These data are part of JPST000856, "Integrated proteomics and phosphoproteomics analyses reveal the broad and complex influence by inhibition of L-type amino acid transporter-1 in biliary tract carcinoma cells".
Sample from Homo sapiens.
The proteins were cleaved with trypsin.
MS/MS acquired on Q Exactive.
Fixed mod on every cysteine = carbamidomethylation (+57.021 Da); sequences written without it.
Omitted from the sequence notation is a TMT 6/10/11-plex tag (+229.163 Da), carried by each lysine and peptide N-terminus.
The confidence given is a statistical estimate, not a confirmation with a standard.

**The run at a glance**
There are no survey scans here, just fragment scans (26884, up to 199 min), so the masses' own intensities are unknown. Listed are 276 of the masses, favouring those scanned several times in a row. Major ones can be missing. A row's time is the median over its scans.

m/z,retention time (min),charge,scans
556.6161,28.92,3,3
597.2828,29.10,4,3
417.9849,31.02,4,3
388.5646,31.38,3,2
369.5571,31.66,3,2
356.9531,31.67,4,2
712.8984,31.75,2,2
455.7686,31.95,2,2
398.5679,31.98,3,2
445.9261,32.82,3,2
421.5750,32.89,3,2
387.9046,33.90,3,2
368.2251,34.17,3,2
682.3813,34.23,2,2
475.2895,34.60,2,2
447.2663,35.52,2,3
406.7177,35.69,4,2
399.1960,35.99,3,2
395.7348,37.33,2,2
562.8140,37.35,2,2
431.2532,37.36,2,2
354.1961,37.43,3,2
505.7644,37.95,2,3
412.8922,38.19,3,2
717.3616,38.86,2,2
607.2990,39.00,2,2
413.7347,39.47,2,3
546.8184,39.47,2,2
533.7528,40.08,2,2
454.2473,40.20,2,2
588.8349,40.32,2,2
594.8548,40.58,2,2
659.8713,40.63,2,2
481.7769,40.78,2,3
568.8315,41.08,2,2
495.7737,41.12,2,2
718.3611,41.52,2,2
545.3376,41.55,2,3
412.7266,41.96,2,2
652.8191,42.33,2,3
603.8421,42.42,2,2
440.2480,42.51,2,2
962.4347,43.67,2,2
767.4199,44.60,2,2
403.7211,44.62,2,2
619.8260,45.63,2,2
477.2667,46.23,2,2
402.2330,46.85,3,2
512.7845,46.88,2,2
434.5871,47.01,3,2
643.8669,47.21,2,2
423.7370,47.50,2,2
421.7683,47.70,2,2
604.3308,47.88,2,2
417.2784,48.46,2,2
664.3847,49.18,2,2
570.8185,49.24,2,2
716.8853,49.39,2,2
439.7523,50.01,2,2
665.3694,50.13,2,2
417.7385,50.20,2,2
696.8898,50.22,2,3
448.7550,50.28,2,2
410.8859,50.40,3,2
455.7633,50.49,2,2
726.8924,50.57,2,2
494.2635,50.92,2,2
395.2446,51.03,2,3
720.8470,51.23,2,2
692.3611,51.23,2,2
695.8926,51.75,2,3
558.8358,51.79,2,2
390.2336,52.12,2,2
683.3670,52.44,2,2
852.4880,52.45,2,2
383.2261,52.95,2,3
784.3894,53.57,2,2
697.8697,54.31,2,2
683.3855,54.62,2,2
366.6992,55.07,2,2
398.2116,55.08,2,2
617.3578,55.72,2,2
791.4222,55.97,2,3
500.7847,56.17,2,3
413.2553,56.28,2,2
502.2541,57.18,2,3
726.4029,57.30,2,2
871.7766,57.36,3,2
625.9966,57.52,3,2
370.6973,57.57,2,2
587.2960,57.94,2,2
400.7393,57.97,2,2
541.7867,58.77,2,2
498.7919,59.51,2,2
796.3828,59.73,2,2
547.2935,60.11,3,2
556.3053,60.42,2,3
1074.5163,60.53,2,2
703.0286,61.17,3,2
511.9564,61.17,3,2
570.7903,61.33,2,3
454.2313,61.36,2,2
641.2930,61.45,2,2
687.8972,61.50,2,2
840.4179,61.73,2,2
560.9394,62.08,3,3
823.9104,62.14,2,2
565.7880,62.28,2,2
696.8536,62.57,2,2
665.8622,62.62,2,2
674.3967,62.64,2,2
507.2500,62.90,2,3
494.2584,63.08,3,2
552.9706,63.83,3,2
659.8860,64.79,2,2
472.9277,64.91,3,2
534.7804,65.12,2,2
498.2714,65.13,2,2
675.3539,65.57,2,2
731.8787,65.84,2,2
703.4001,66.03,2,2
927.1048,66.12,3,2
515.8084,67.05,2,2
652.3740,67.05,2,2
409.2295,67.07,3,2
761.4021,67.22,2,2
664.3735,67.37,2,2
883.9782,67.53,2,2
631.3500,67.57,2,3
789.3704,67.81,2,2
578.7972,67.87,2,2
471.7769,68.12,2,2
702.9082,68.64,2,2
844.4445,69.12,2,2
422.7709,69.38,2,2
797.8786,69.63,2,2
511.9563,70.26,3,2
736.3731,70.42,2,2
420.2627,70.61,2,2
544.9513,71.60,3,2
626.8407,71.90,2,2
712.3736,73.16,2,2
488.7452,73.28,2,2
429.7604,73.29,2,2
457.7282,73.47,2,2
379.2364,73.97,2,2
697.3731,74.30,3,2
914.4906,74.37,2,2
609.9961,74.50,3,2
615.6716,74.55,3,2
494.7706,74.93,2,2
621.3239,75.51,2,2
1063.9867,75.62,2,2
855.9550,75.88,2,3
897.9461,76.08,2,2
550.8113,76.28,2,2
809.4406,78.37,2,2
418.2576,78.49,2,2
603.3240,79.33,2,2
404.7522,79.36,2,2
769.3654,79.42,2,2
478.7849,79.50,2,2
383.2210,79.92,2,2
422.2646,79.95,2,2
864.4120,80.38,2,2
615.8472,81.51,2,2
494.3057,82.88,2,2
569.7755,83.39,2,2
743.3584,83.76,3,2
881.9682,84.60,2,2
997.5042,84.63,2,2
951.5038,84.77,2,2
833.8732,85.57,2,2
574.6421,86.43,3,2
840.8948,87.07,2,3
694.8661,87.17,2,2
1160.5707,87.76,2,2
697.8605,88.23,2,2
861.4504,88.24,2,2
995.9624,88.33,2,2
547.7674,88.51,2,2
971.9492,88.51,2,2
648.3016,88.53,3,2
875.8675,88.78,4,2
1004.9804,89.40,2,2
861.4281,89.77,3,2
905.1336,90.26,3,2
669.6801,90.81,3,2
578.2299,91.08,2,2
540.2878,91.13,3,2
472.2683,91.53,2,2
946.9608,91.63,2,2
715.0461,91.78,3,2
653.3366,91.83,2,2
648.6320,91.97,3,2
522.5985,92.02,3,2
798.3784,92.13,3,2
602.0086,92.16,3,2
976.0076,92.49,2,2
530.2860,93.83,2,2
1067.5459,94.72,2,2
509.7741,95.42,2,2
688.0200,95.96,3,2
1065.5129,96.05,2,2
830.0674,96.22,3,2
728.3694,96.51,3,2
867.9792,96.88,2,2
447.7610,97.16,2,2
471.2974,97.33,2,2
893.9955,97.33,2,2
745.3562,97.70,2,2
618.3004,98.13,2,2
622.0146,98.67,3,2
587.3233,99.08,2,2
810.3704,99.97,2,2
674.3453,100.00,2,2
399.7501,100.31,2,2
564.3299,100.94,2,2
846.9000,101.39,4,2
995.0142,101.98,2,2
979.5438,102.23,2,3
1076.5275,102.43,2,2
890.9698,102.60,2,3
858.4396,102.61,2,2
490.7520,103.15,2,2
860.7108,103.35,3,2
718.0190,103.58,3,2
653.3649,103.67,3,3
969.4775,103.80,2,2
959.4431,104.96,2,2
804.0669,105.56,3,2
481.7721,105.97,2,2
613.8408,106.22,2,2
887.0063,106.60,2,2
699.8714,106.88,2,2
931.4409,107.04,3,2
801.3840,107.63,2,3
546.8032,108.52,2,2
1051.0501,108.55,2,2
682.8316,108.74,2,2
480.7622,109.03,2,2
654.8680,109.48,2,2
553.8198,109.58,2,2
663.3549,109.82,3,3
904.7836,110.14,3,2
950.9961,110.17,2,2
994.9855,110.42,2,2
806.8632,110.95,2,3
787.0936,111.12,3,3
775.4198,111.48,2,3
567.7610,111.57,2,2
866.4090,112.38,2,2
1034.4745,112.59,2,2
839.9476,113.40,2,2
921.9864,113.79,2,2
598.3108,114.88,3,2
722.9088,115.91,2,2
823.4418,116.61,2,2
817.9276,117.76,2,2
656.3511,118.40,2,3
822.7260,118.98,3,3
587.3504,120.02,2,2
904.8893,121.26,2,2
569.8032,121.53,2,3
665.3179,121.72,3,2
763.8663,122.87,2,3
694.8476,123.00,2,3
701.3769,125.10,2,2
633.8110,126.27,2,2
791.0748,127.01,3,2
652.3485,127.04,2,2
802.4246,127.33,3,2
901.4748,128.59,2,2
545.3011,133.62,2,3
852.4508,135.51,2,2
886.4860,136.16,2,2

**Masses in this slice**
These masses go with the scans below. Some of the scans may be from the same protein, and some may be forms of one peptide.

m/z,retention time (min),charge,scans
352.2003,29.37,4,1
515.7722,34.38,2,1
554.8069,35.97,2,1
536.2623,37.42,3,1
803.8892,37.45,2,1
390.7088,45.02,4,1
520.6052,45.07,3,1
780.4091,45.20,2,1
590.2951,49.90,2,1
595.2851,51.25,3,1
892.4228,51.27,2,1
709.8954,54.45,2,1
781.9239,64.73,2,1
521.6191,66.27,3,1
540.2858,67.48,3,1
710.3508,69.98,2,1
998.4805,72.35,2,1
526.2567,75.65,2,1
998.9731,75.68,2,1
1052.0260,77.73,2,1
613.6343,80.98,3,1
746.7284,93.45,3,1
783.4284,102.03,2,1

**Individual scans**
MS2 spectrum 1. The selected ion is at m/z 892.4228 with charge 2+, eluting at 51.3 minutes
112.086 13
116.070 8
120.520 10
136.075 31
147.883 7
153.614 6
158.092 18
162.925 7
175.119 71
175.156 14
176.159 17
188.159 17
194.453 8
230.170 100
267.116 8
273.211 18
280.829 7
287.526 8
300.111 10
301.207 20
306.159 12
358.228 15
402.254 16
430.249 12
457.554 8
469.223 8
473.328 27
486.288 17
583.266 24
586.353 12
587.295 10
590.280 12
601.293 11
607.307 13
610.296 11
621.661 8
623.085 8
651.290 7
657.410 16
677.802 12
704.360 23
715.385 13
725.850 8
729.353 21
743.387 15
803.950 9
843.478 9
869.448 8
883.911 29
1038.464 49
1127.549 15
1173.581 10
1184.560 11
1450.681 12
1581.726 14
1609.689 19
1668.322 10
Potential peptides:
- AECRPAASENYMR, probability 0.99
Peak assignments: {"112.086": "R-NH3 immonium", "136.075": "Y immonium", "158.092": "y1-NH3", "175.119": "y1", "230.170": "whole tag", "273.211": "a1", "301.207": "b1", "306.159": "y2", "402.254": "a2", "430.249": "b2", "469.223": "y3", "583.266": "y4", "590.280": "b3", "601.293": "b9(2+)", "677.802": "y11(2+)", "729.353": "b4-NH3", "883.911": "prec-NH3(2+)", "1038.464": "y9", "1184.560": "b9-NH3"}
Likely co-fragmented peptide: QQQEPTGEPSPK/2 at m/z 892.48, with y2 473.328, b2 486.288, y4 657.410, b4 743.387, y6 843.478, b8 1127.549

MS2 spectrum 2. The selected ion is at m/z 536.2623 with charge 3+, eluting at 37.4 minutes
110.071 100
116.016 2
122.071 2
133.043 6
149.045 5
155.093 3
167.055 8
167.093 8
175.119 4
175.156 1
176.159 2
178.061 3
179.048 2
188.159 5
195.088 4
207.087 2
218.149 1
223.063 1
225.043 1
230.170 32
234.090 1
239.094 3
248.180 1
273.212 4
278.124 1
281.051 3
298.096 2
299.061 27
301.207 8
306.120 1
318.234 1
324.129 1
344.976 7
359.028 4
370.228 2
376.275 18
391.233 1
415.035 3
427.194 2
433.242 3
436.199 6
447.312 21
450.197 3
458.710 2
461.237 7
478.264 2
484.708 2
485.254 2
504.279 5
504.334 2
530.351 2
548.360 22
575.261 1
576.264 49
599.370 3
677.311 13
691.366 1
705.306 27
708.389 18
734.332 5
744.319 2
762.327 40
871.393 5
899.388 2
Potential peptides:
- ACDEGHCTAK, probability 0.99
Peak assignments: {"110.071": "H immonium", "133.043": "C(cam) immonium", "167.093": "GH-CO internal", "195.088": "GH internal", "230.170": "whole tag", "273.212": "a1", "298.096": "HC internal", "301.207": "b1", "306.120": "EGH-H2O internal", "324.129": "EGH internal", "376.275": "y1", "433.242": "a2", "447.312": "y2", "450.197": "b6(2+)", "461.237": "b2", "530.351": "y3-H2O", "548.360": "y3", "576.264": "b3", "677.311": "a4", "691.366": "y4-NH3", "705.306": "b4", "708.389": "y4", "734.332": "a5", "744.319": "b5-H2O", "762.327": "b5", "871.393": "a6", "899.388": "b6"}

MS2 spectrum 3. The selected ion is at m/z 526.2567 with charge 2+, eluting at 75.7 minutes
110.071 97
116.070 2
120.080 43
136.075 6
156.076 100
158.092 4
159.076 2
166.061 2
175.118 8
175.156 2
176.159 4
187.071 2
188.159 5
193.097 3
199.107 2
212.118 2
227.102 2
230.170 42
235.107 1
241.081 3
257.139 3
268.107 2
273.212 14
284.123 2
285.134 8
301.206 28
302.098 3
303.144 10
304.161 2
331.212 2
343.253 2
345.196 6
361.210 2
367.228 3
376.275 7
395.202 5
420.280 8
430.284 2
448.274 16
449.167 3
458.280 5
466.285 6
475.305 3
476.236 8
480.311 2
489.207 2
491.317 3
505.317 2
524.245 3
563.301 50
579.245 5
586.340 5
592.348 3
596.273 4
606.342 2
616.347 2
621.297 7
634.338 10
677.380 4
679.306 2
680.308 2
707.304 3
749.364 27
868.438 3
Potential peptides:
- AFN[Deamidated]ADFH, probability 0.98
Peak assignments: {"110.071": "H immonium", "120.080": "F immonium", "156.076": "y1", "159.076": "N[Deamidated]A-CO internal", "187.071": "N[Deamidated]A internal", "230.170": "whole tag", "273.212": "a1", "285.134": "y2-H2O", "301.206": "b1", "302.098": "N[Deamidated]AD internal", "303.144": "y2", "420.280": "a2", "448.274": "b2", "449.167": "FN[Deamidated]AD internal", "489.207": "y4", "563.301": "b3", "606.342": "a4", "634.338": "b4", "749.364": "b5"}

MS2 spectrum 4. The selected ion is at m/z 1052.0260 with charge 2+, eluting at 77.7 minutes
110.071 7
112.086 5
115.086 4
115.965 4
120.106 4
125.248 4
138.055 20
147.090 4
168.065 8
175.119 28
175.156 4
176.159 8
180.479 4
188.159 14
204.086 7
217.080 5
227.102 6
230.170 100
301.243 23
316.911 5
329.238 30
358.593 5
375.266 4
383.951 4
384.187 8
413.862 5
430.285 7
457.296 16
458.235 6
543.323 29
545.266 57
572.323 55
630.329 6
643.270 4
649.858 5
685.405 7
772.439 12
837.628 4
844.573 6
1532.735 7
Potential peptides:
- VQDLSAGGQGSLTDSGPER, probability 0.90
Peak assignments: {"112.086": "R-NH3 immonium", "175.119": "y1", "217.080": "TD internal", "227.102": "PE internal", "230.170": "whole tag", "301.243": "a1", "329.238": "b1", "384.187": "y3-NH3", "457.296": "b2", "458.235": "y4", "545.266": "y5", "572.323": "b3", "643.270": "y6-NH3", "685.405": "b4", "772.439": "b5"}

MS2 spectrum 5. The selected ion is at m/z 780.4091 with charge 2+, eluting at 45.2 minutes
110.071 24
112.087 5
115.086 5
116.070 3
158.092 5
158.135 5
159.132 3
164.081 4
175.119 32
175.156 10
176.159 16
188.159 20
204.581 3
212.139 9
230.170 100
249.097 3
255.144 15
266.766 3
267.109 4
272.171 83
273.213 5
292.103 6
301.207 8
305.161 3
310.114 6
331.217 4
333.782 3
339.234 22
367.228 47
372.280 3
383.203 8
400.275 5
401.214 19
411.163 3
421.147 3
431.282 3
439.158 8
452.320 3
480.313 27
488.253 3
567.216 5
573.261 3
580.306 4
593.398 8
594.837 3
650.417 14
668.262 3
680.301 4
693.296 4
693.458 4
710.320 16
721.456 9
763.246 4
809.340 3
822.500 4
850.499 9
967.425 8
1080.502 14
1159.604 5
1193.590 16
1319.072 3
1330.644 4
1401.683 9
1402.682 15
Potential peptides:
- HLLGAEHGDEPR, probability 0.99
Peak assignments: {"110.071": "H immonium", "112.087": "R-NH3 immonium", "158.092": "y1-NH3", "175.119": "y1", "230.170": "whole tag", "249.097": "EH-H2O internal", "255.144": "y2-NH3", "267.109": "EH internal", "272.171": "y2", "310.114": "HGD internal", "339.234": "a1", "367.228": "b1", "383.203": "y3-H2O", "401.214": "y3", "439.158": "EHGD internal", "452.320": "a2", "480.313": "b2", "573.261": "y5", "580.306": "b9(2+)", "593.398": "b3", "650.417": "b4", "693.296": "y6-NH3", "693.458": "a5", "710.320": "y6", "721.456": "b5", "822.500": "a6", "850.499": "b6", "967.425": "y9", "1080.502": "y10", "1159.604": "b9", "1193.590": "y11"}

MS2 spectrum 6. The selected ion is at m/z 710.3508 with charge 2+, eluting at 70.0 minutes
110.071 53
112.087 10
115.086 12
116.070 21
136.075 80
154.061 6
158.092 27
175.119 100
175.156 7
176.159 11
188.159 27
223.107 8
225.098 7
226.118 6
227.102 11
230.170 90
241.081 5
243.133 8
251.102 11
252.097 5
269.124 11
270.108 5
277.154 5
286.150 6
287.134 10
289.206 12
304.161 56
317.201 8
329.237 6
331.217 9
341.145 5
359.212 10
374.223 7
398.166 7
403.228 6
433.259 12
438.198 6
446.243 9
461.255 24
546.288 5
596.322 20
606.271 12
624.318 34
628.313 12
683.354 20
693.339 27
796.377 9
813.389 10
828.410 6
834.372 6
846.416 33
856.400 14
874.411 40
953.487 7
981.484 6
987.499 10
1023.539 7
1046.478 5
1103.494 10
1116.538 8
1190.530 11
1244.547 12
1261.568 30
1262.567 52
Potential peptides:
- SGSYSYLEER, probability 0.99
Peak assignments: {"112.087": "R-NH3 immonium", "136.075": "Y immonium", "158.092": "y1-NH3", "175.119": "y1", "223.107": "SY-CO internal", "230.170": "whole tag", "243.133": "LE internal", "251.102": "SY internal", "277.154": "YL internal", "286.150": "y2-H2O", "287.134": "y2-NH3", "289.206": "a1", "304.161": "y2", "317.201": "b1", "374.223": "b2", "433.259": "a3", "461.255": "b3", "546.288": "y4", "596.322": "a4", "624.318": "b4", "693.339": "b5-H2O", "796.377": "y6", "846.416": "a6", "856.400": "b6-H2O", "874.411": "b6", "987.499": "b7", "1046.478": "y8", "1103.494": "y9", "1116.538": "b8"}

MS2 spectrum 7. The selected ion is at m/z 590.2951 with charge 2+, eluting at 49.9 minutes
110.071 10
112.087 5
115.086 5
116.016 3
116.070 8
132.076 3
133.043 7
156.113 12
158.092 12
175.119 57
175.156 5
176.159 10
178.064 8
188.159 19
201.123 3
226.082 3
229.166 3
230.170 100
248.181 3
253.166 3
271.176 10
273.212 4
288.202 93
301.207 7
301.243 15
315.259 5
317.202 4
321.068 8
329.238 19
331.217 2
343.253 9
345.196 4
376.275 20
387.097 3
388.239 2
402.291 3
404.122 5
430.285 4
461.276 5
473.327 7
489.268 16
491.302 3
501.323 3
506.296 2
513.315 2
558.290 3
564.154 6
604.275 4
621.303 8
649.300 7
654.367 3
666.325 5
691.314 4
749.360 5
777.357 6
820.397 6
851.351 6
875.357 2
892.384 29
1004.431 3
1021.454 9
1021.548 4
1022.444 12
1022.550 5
Potential peptides:
- VCCQDIR, probability 0.99
Peak assignments: {"112.087": "R-NH3 immonium", "133.043": "C(cam) immonium", "158.092": "y1-NH3", "175.119": "y1", "230.170": "whole tag", "271.176": "y2-NH3", "288.202": "y2", "301.243": "a1", "321.068": "CC internal", "329.238": "b1", "404.122": "CQD internal", "461.276": "a2", "489.268": "b2", "564.154": "CCQD internal", "621.303": "a3", "649.300": "b3", "691.314": "y5", "749.360": "a4", "777.357": "b4", "851.351": "y6", "875.357": "b5-NH3", "892.384": "b5"}

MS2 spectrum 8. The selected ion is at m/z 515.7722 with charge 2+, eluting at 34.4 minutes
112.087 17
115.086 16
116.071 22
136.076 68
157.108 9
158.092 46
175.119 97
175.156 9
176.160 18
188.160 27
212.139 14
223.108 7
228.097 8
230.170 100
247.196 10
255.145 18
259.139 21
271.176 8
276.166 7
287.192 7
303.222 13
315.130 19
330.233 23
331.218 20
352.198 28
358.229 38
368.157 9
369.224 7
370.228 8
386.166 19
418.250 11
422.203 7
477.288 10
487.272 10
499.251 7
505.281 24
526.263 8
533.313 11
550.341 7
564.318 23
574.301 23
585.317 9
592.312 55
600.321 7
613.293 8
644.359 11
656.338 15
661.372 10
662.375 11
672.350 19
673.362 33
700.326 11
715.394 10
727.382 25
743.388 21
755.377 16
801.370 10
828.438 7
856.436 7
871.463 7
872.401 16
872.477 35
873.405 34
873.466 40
Potential peptides:
- TSSSYTR, probability 0.99
Peak assignments: {"112.087": "R-NH3 immonium", "136.076": "Y immonium", "157.108": "y1-H2O", "158.092": "y1-NH3", "175.119": "y1", "230.170": "whole tag", "259.139": "y2-NH3", "276.166": "y2", "303.222": "a1", "331.218": "b1", "418.250": "b2", "422.203": "y3-NH3", "477.288": "a3", "487.272": "b3-H2O", "505.281": "b3", "526.263": "y4", "564.318": "a4", "574.301": "b4-H2O", "592.312": "b4", "613.293": "y5", "700.326": "y6", "727.382": "a5", "755.377": "b5"}

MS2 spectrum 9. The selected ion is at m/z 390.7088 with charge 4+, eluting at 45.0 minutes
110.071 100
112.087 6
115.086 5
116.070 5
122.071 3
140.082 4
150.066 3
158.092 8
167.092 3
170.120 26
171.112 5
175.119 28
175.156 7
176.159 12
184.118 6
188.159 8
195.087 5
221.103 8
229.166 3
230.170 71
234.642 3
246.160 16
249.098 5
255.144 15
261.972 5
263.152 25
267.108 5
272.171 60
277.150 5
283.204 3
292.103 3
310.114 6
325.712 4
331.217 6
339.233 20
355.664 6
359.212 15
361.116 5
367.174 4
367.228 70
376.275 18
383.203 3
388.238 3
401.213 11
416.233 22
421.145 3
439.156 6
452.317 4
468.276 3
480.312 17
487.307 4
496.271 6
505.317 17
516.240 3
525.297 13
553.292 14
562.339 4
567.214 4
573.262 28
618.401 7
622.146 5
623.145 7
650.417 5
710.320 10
The same neutral mass as scan 5, in a different charge state and at about the same time. Recurring here: that scan's b1, b2, b4, y1, y2, y3, y5 and y6.
Potential peptides:
- HLLGAEHGDEPR, probability 0.99
Peak assignments: {"110.071": "H immonium", "112.087": "R-NH3 immonium", "158.092": "y1-NH3", "167.092": "HG-CO internal", "171.112": "LG internal", "175.119": "y1", "184.118": "b1(2+)", "195.087": "HG internal", "230.170": "whole tag", "249.098": "EH-H2O internal", "255.144": "y2-NH3", "267.108": "EH internal", "272.171": "y2", "310.114": "HGD internal", "325.712": "b4(2+)", "339.233": "a1", "355.664": "y6(2+)", "367.228": "b1", "383.203": "y3-H2O", "401.213": "y3", "439.156": "EHGD internal", "452.317": "a2", "480.312": "b2", "516.240": "y4", "573.262": "y5", "650.417": "b4", "710.320": "y6"}

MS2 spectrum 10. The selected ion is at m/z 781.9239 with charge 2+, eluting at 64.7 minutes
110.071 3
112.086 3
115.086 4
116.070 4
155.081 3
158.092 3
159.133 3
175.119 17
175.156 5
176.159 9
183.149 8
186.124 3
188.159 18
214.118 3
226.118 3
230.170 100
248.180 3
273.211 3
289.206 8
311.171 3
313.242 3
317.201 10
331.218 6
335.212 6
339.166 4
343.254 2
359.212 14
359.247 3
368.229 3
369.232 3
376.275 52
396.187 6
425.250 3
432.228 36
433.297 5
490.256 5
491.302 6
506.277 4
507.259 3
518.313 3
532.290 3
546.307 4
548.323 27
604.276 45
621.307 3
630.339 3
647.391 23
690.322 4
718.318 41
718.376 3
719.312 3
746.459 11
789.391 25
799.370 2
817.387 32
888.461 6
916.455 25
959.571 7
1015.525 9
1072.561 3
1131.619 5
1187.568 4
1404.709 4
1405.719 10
Potential peptides:
- SN[Deamidated]GDNVVVGDK, probability 0.99
Peak assignments: {"186.124": "NV-CO internal", "214.118": "NV internal", "230.170": "whole tag", "289.206": "a1", "317.201": "b1", "359.247": "y1-NH3", "376.275": "y1", "432.228": "b2", "491.302": "y2", "548.323": "y3", "604.276": "b4", "647.391": "y4", "690.322": "a5", "718.318": "b5", "746.459": "y5", "789.391": "a6", "799.370": "b6-H2O", "817.387": "b6", "888.461": "a7", "916.455": "b7", "959.571": "y7", "1015.525": "b8", "1131.619": "y9", "1187.568": "b10"}

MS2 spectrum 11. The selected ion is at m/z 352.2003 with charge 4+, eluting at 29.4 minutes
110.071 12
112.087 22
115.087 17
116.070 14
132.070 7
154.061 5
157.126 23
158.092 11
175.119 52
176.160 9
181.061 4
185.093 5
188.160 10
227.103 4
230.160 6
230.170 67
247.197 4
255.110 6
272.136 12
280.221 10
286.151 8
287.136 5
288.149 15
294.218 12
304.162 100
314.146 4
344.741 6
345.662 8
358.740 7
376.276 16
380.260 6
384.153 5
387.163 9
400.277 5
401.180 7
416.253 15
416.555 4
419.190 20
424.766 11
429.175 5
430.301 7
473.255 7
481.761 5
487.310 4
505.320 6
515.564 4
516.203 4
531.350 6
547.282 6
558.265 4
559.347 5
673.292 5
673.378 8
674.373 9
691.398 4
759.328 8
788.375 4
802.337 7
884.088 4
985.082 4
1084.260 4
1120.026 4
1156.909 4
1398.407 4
Potential peptides:
- KEDRDER, probability 0.98
Peak assignments: {"112.087": "R-NH3 immonium", "158.092": "y1-NH3", "175.119": "y1", "230.170": "whole tag", "286.151": "y2-H2O", "287.136": "y2-NH3", "288.149": "y4(2+)", "294.218": "b1(2+)", "304.162": "y2", "345.662": "y5(2+)", "358.740": "b2(2+)", "387.163": "DRD internal", "401.180": "y3-H2O", "416.253": "b3(2+)", "419.190": "y3", "516.203": "EDRD internal", "558.265": "y4-NH3", "673.292": "y5-NH3", "802.337": "y6-NH3"}

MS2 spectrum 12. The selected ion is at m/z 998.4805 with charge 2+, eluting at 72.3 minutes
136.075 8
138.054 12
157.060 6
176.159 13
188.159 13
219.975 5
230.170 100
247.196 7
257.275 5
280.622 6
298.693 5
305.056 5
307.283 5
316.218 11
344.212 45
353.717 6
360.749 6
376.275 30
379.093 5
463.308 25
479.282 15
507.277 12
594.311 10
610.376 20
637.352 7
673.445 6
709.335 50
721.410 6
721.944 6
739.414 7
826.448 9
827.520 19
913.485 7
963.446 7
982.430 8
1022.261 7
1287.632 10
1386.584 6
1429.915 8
Potential peptides:
- NYSDGSETSSEFSK, probability 0.99
Peak assignments: {"136.075": "Y immonium", "230.170": "whole tag", "316.218": "a1", "344.212": "b1", "376.275": "y1", "463.308": "y2", "479.282": "a2", "507.277": "b2", "594.311": "b3", "610.376": "y3", "709.335": "b4", "721.410": "y4-H2O", "739.414": "y4", "826.448": "y5", "913.485": "y6", "982.430": "b7", "1287.632": "y10", "1386.584": "b11"}

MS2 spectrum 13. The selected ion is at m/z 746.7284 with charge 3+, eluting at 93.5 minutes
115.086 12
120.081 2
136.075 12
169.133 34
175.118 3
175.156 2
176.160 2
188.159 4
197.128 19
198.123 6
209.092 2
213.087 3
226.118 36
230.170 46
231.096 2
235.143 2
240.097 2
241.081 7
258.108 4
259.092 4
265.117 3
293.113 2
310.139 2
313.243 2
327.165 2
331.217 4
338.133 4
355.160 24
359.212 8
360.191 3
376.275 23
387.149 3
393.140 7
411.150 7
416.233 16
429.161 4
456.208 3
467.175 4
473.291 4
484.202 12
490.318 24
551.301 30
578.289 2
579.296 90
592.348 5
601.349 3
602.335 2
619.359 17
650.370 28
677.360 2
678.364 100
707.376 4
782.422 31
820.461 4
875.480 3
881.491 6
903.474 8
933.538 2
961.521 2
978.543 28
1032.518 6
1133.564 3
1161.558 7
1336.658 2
Potential peptides:
- EGYVPQEEVPVYENK, probability 0.99
Peak assignments: {"136.075": "Y immonium", "169.133": "VP-CO internal", "197.128": "VP internal", "198.123": "PQ-CO internal", "226.118": "PQ internal", "230.170": "whole tag", "231.096": "EE-CO internal", "240.097": "QE-H2O internal", "241.081": "EE-H2O internal", "258.108": "QE internal", "259.092": "EE internal", "265.117": "YE-CO internal", "293.113": "YE internal", "331.217": "a1", "355.160": "PQE internal", "359.212": "b1", "360.191": "YVP internal", "376.275": "y1", "387.149": "QEE internal", "416.233": "b2", "473.291": "y2-NH3", "484.202": "PQEE internal", "490.318": "y2", "551.301": "a3", "579.296": "b3", "601.349": "y3-H2O", "602.335": "y3-NH3", "619.359": "y3", "650.370": "a4", "678.364": "b4", "782.422": "y4", "875.480": "a6", "881.491": "y5", "903.474": "b6", "961.521": "y6-NH3", "978.543": "y6", "1032.518": "b7", "1133.564": "a8", "1161.558": "b8"}

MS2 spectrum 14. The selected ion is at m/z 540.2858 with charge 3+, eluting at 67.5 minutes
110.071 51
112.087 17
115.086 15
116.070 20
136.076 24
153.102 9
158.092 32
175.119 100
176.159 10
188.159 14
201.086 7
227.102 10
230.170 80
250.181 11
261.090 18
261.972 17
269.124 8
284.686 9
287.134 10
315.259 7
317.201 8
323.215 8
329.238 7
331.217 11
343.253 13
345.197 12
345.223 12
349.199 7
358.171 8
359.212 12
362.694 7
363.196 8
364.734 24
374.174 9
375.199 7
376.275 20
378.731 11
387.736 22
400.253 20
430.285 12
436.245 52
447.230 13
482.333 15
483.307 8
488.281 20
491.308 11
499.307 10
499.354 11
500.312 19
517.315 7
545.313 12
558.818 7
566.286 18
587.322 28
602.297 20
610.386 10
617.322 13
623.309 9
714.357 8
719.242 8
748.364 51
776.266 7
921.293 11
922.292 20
Potential peptides:
- LRQEN[Deamidated]MELAER, probability 0.99
Peak assignments: {"112.087": "R-NH3 immonium", "158.092": "y1-NH3", "175.119": "y1", "230.170": "whole tag", "250.181": "b2(2+)", "287.134": "y2-NH3", "315.259": "a1", "343.253": "b1", "358.171": "y3-NH3", "374.174": "MEL internal", "375.199": "y3", "378.731": "b4(2+)", "436.245": "b5(2+)", "488.281": "y4", "499.354": "b2", "566.286": "b7(2+)", "610.386": "b3-NH3", "617.322": "y5", "714.357": "b10-NH3(2+)", "748.364": "y6"}

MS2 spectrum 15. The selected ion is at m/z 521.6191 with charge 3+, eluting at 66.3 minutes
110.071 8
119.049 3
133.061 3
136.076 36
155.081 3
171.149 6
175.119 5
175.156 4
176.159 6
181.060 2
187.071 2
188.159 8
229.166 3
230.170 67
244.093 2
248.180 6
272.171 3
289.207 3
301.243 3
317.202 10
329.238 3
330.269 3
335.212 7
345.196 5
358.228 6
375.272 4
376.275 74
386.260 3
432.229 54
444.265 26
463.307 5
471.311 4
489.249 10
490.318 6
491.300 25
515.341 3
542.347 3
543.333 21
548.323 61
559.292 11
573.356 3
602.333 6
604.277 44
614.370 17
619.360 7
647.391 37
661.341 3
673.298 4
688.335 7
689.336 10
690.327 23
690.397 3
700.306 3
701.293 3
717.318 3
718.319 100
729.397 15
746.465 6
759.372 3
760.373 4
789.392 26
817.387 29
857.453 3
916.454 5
Same neutral mass as scan 10, in a different charge state, but 2 min later. Recurring here: that scan's b5, b6, b7, y1, y2, y3, y4 and y5.
Potential peptides:
- SN[Deamidated]GDNVVVGDK, probability 0.99
Peak assignments: {"230.170": "whole tag", "289.207": "a1", "317.202": "b1", "376.275": "y1", "432.229": "b2", "489.249": "b3", "491.300": "y2", "548.323": "y3", "604.277": "b4", "647.391": "y4", "690.327": "a5", "700.306": "b5-H2O", "701.293": "b5-NH3", "718.319": "b5", "746.465": "y5", "789.392": "a6", "817.387": "b6", "916.454": "b7"}

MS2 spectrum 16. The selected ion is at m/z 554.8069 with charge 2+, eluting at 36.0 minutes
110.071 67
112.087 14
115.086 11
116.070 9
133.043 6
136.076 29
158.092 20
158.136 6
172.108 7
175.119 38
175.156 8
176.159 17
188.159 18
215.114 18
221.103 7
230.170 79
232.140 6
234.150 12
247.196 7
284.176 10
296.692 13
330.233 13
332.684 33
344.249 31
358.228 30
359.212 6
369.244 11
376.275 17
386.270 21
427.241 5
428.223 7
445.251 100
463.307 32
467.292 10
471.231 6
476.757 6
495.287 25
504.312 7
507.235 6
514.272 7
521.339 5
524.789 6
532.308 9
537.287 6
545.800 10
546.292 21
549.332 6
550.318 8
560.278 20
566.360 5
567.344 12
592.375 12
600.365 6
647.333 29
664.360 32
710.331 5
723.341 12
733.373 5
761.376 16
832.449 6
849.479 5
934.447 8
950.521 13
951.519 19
Potential peptides:
- RYN[Deamidated]GGVGR, probability 0.99
Peak assignments: {"112.087": "R-NH3 immonium", "136.076": "Y immonium", "158.092": "y1-NH3", "175.119": "y1", "215.114": "y2-NH3", "230.170": "whole tag", "232.140": "y2", "386.270": "b1", "428.223": "y5-NH3", "445.251": "y5", "521.339": "a2", "532.308": "b2-NH3", "545.800": "prec-H2O(2+)", "546.292": "prec-NH3(2+)", "549.332": "b2", "560.278": "y6", "647.333": "b3-NH3", "664.360": "b3", "723.341": "y7", "761.376": "b5-NH3"}

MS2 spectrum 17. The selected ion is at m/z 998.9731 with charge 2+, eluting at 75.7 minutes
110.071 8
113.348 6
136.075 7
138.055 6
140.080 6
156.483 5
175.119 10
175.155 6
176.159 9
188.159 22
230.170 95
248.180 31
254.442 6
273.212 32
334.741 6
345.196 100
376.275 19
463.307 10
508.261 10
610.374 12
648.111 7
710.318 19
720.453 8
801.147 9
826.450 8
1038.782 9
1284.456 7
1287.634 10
Against scan 12, this peptide measures about 0.99 Da heavier. The peaks in common include that scan's y1, y2, y3, y5 and y10. Shifted by that mass: scan 12's b1 to 345.196, b2 to 508.261, b4 to 710.318.
Potential peptides:
- N[Deamidated]YSDGSETSSEFSK, probability 0.99
Peak assignments: {"136.075": "Y immonium", "230.170": "whole tag", "345.196": "b1", "376.275": "y1", "463.307": "y2", "508.261": "b2", "610.374": "y3", "710.318": "b4", "826.450": "y5", "1287.634": "y10"}

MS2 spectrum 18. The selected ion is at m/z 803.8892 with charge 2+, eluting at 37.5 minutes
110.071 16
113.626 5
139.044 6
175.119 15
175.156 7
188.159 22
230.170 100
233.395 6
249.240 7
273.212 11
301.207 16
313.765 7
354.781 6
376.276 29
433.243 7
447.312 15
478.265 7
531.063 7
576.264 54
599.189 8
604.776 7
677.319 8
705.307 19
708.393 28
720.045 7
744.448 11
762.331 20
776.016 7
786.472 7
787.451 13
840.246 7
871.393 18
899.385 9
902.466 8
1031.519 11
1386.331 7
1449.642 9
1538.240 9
Same neutral mass as scan 2, in a different charge state and at about the same time. Shared peaks include that scan's b1, b3, b4, b5, b6, y1, y2 and y4.
Potential peptides:
- ACDEGHCTAK, probability 0.99
Peak assignments: {"110.071": "H immonium", "230.170": "whole tag", "273.212": "a1", "301.207": "b1", "376.276": "y1", "433.243": "a2", "447.312": "y2", "576.264": "b3", "705.307": "b4", "708.393": "y4", "762.331": "b5", "871.393": "a6", "899.385": "b6", "902.466": "y6", "1031.519": "y7"}

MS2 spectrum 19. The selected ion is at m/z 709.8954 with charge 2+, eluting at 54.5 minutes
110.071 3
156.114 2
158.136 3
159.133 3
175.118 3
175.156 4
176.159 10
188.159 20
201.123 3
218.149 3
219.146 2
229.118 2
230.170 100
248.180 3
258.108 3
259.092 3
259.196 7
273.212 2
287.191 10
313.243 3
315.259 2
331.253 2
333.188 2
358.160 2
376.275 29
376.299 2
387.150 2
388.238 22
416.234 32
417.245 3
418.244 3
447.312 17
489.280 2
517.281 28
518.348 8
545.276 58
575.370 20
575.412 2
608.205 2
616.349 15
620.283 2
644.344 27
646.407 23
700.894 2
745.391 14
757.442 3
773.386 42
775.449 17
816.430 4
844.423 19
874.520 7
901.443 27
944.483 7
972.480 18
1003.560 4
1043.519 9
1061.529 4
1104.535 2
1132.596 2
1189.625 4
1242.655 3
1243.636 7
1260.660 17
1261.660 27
Potential peptides:
- GEEVEAGAAK, probability 0.99
Peak assignments: {"201.123": "EV-CO internal", "229.118": "EV internal", "230.170": "whole tag", "258.108": "EAG internal", "259.092": "EE internal", "259.196": "a1", "287.191": "b1", "358.160": "EEV internal", "376.275": "y1", "388.238": "a2", "416.234": "b2", "447.312": "y2", "517.281": "a3", "518.348": "y3", "545.276": "b3", "575.370": "y4", "616.349": "a4", "644.344": "b4", "646.407": "y5", "700.894": "prec-H2O(2+)", "745.391": "a5", "757.442": "y6-H2O", "773.386": "b5", "775.449": "y6", "816.430": "a6", "844.423": "b6", "874.520": "y7", "901.443": "b7", "944.483": "a8", "972.480": "b8", "1003.560": "y8", "1043.519": "b9", "1132.596": "y9"}

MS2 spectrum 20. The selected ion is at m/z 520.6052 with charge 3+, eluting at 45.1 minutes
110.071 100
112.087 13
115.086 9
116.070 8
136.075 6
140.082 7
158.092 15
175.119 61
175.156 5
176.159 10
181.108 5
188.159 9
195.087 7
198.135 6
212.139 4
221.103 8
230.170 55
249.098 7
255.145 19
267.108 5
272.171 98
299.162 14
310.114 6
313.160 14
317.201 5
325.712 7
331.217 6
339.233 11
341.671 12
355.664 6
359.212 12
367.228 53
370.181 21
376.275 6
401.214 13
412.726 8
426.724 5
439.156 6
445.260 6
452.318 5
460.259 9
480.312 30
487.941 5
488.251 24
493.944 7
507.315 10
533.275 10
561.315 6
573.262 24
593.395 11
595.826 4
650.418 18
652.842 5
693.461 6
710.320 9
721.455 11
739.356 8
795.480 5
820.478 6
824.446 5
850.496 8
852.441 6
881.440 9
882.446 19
The same neutral mass as scan 5, at another charge and at about the same time. The peaks in common include scan 5's b4, b5, b6, y1, y2, y3, y5 and y6.
Potential peptides:
- HLLGAEHGDEPR, probability 0.90
Peak assignments: {"110.071": "H immonium", "112.087": "R-NH3 immonium", "158.092": "y1-NH3", "175.119": "y1", "195.087": "HG internal", "230.170": "whole tag", "249.098": "EH-H2O internal", "255.145": "y2-NH3", "267.108": "EH internal", "272.171": "y2", "310.114": "HGD internal", "325.712": "b4(2+)", "339.233": "a1", "355.664": "y6(2+)", "367.228": "b1", "401.214": "y3", "439.156": "EHGD internal", "452.318": "a2", "480.312": "b2", "573.262": "y5", "593.395": "b3", "650.418": "b4", "693.461": "a5", "710.320": "y6", "721.455": "b5", "850.496": "b6"}

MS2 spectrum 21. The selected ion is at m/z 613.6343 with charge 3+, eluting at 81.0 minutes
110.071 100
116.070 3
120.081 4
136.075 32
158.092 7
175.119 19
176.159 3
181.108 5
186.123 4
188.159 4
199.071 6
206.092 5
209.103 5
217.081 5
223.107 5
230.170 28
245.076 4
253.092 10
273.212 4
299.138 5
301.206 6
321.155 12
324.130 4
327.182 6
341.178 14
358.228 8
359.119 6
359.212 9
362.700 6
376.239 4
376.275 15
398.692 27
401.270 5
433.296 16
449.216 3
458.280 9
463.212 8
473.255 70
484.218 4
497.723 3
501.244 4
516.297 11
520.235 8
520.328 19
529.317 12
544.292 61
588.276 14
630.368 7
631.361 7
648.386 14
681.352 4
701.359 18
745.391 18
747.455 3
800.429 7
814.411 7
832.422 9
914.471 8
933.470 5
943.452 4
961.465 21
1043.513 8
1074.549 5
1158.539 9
Potential peptides:
- AGN[Deamidated]AHDENVLSYYR, probability 0.98
Peak assignments: {"110.071": "H immonium", "136.075": "Y immonium", "158.092": "y1-NH3", "175.119": "y1", "181.108": "AH-CO internal", "209.103": "AH internal", "217.081": "DE-CO internal", "230.170": "whole tag", "245.076": "DE internal", "253.092": "HD internal", "273.212": "a1", "301.206": "b1", "321.155": "y2-NH3", "324.130": "N[Deamidated]AH internal", "341.178": "b5(2+)", "358.228": "b2", "359.119": "DEN internal", "398.692": "b6(2+)", "463.212": "b7(2+)", "473.255": "b3", "484.218": "y3-NH3", "501.244": "y3", "516.297": "a4", "520.235": "b8(2+)", "544.292": "b4", "588.276": "y4", "681.352": "b5", "701.359": "y5", "800.429": "y6", "914.471": "y7", "1043.513": "y8", "1158.539": "y9"}

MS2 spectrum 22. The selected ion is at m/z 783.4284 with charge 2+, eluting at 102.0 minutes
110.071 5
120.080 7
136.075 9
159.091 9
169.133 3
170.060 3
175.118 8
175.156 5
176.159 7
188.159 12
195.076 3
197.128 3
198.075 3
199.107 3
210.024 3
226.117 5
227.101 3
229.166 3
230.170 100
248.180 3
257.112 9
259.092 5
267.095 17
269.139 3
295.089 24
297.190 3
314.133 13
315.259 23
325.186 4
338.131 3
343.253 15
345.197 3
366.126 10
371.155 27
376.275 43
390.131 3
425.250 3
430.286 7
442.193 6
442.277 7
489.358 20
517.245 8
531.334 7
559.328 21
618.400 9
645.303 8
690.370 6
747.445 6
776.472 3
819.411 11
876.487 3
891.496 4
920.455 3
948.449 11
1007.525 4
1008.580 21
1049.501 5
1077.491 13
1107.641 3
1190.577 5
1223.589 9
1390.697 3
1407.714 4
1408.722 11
Potential peptides:
- ISEMEEELK, probability 0.99
Peak assignments: {"230.170": "whole tag", "315.259": "a1", "343.253": "b1", "376.275": "y1", "390.131": "EME internal", "430.286": "b2", "489.358": "y2", "531.334": "a3", "559.328": "b3", "618.400": "y3", "690.370": "b4", "747.445": "y4", "819.411": "b5", "876.487": "y5", "920.455": "a6", "948.449": "b6", "1007.525": "y6", "1049.501": "a7", "1077.491": "b7", "1190.577": "b8", "1223.589": "y8"}

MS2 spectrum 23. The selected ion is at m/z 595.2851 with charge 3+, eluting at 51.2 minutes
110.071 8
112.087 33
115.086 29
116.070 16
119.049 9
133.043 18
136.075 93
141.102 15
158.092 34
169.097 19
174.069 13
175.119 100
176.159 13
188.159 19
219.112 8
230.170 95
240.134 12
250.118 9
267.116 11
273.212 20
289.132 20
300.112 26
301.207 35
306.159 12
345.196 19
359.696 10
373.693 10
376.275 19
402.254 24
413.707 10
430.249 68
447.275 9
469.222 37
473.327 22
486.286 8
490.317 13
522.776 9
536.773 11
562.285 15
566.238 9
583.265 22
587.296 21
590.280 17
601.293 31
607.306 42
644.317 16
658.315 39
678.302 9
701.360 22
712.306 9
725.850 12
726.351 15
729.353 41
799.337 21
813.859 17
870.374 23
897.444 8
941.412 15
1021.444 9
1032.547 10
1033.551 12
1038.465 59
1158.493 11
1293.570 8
Same neutral mass as scan 1, in a different charge state and at about the same time. Recurring here: scan 1's b2, b3, b9(2+), y1, y2, y3, y4 and y9.
Potential peptides:
- AECRPAASENYMR, probability 0.99
Peak assignments: {"112.087": "R-NH3 immonium", "133.043": "C(cam) immonium", "136.075": "Y immonium", "141.102": "PA-CO internal", "158.092": "y1-NH3", "169.097": "PA internal", "175.119": "y1", "230.170": "whole tag", "240.134": "PAA internal", "273.212": "a1", "289.132": "y2-NH3", "301.207": "b1", "306.159": "y2", "373.693": "b4(2+)", "402.254": "a2", "413.707": "b5-NH3(2+)", "430.249": "b2", "469.222": "y3", "536.773": "b8(2+)", "562.285": "a3", "566.238": "y4-NH3", "583.265": "y4", "590.280": "b3", "601.293": "b9(2+)", "658.315": "b10(2+)", "712.306": "y5", "729.353": "b4-NH3", "799.337": "y6", "870.374": "y7", "897.444": "b6-NH3", "941.412": "y8", "1021.444": "y9-NH3", "1038.465": "y9"}

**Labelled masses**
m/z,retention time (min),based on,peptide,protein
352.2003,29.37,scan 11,KEDRDER,CCAR1
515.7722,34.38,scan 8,TSSSYTR,PPP1R12A
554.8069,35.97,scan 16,RYN[Deamidated]GGVGR,RPL17
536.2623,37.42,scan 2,ACDEGHCTAK,IVD
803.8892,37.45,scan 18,ACDEGHCTAK,IVD
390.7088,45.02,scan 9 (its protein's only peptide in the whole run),HLLGAEHGDEPR,WDR18 (rests on one peptide)
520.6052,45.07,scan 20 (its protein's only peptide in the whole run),HLLGAEHGDEPR,WDR18 (rests on one peptide)
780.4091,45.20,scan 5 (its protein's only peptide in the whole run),HLLGAEHGDEPR,WDR18 (rests on one peptide)
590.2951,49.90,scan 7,VCCQDIR,FTSJ3
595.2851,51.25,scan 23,AECRPAASENYMR,GTF2F2
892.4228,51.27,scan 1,AECRPAASENYMR,GTF2F2
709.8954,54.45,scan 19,GEEVEAGAAK,ITPR3
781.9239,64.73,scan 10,SN[Deamidated]GDNVVVGDK,ITPR3
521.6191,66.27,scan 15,SN[Deamidated]GDNVVVGDK,ITPR3
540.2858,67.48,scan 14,LRQEN[Deamidated]MELAER,TXLNA
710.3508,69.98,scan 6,SGSYSYLEER,PPP1R12A
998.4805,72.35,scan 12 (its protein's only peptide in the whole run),NYSDGSETSSEFSK,OSBPL3 (rests on one peptide)
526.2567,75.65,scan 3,AFN[Deamidated]ADFH,IVD
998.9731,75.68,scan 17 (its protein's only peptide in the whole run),N[Deamidated]YSDGSETSSEFSK,OSBPL3 (rests on one peptide)
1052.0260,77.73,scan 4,VQDLSAGGQGSLTDSGPER,TXLNA
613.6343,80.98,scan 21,AGN[Deamidated]AHDENVLSYYR,ITPR3
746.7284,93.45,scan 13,EGYVPQEEVPVYENK,PYM1
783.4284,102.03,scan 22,ISEMEEELK,PPP1R12A

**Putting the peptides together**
- Scans 2, 3 and 18: 2 peptides of Isovaleryl-CoA dehydrogenase, mitochondrial (IVD, P26440). These scans cover residues 349-358 and 420-426 of its 426 residues.
- Scans 4 and 14: 2 peptides of Alpha-taxilin (TXLNA, P40222). These scans cover residues 298-308 and 485-503 of its 546 residues.
- Scans 6, 8 and 22: 3 peptides of Protein phosphatase 1 regulatory subunit 12A (PPP1R12A, O14974). These scans cover residues 524-530, 908-917 and 994-1002 of its 1030 residues.
- Scans 10, 15, 19 and 21: 3 peptides of Inositol 1,4,5-trisphosphate-gated calcium channel ITPR3 (ITPR3, Q14573). These scans cover residues 172-182, 717-730 and 1136-1145 of its 2671 residues.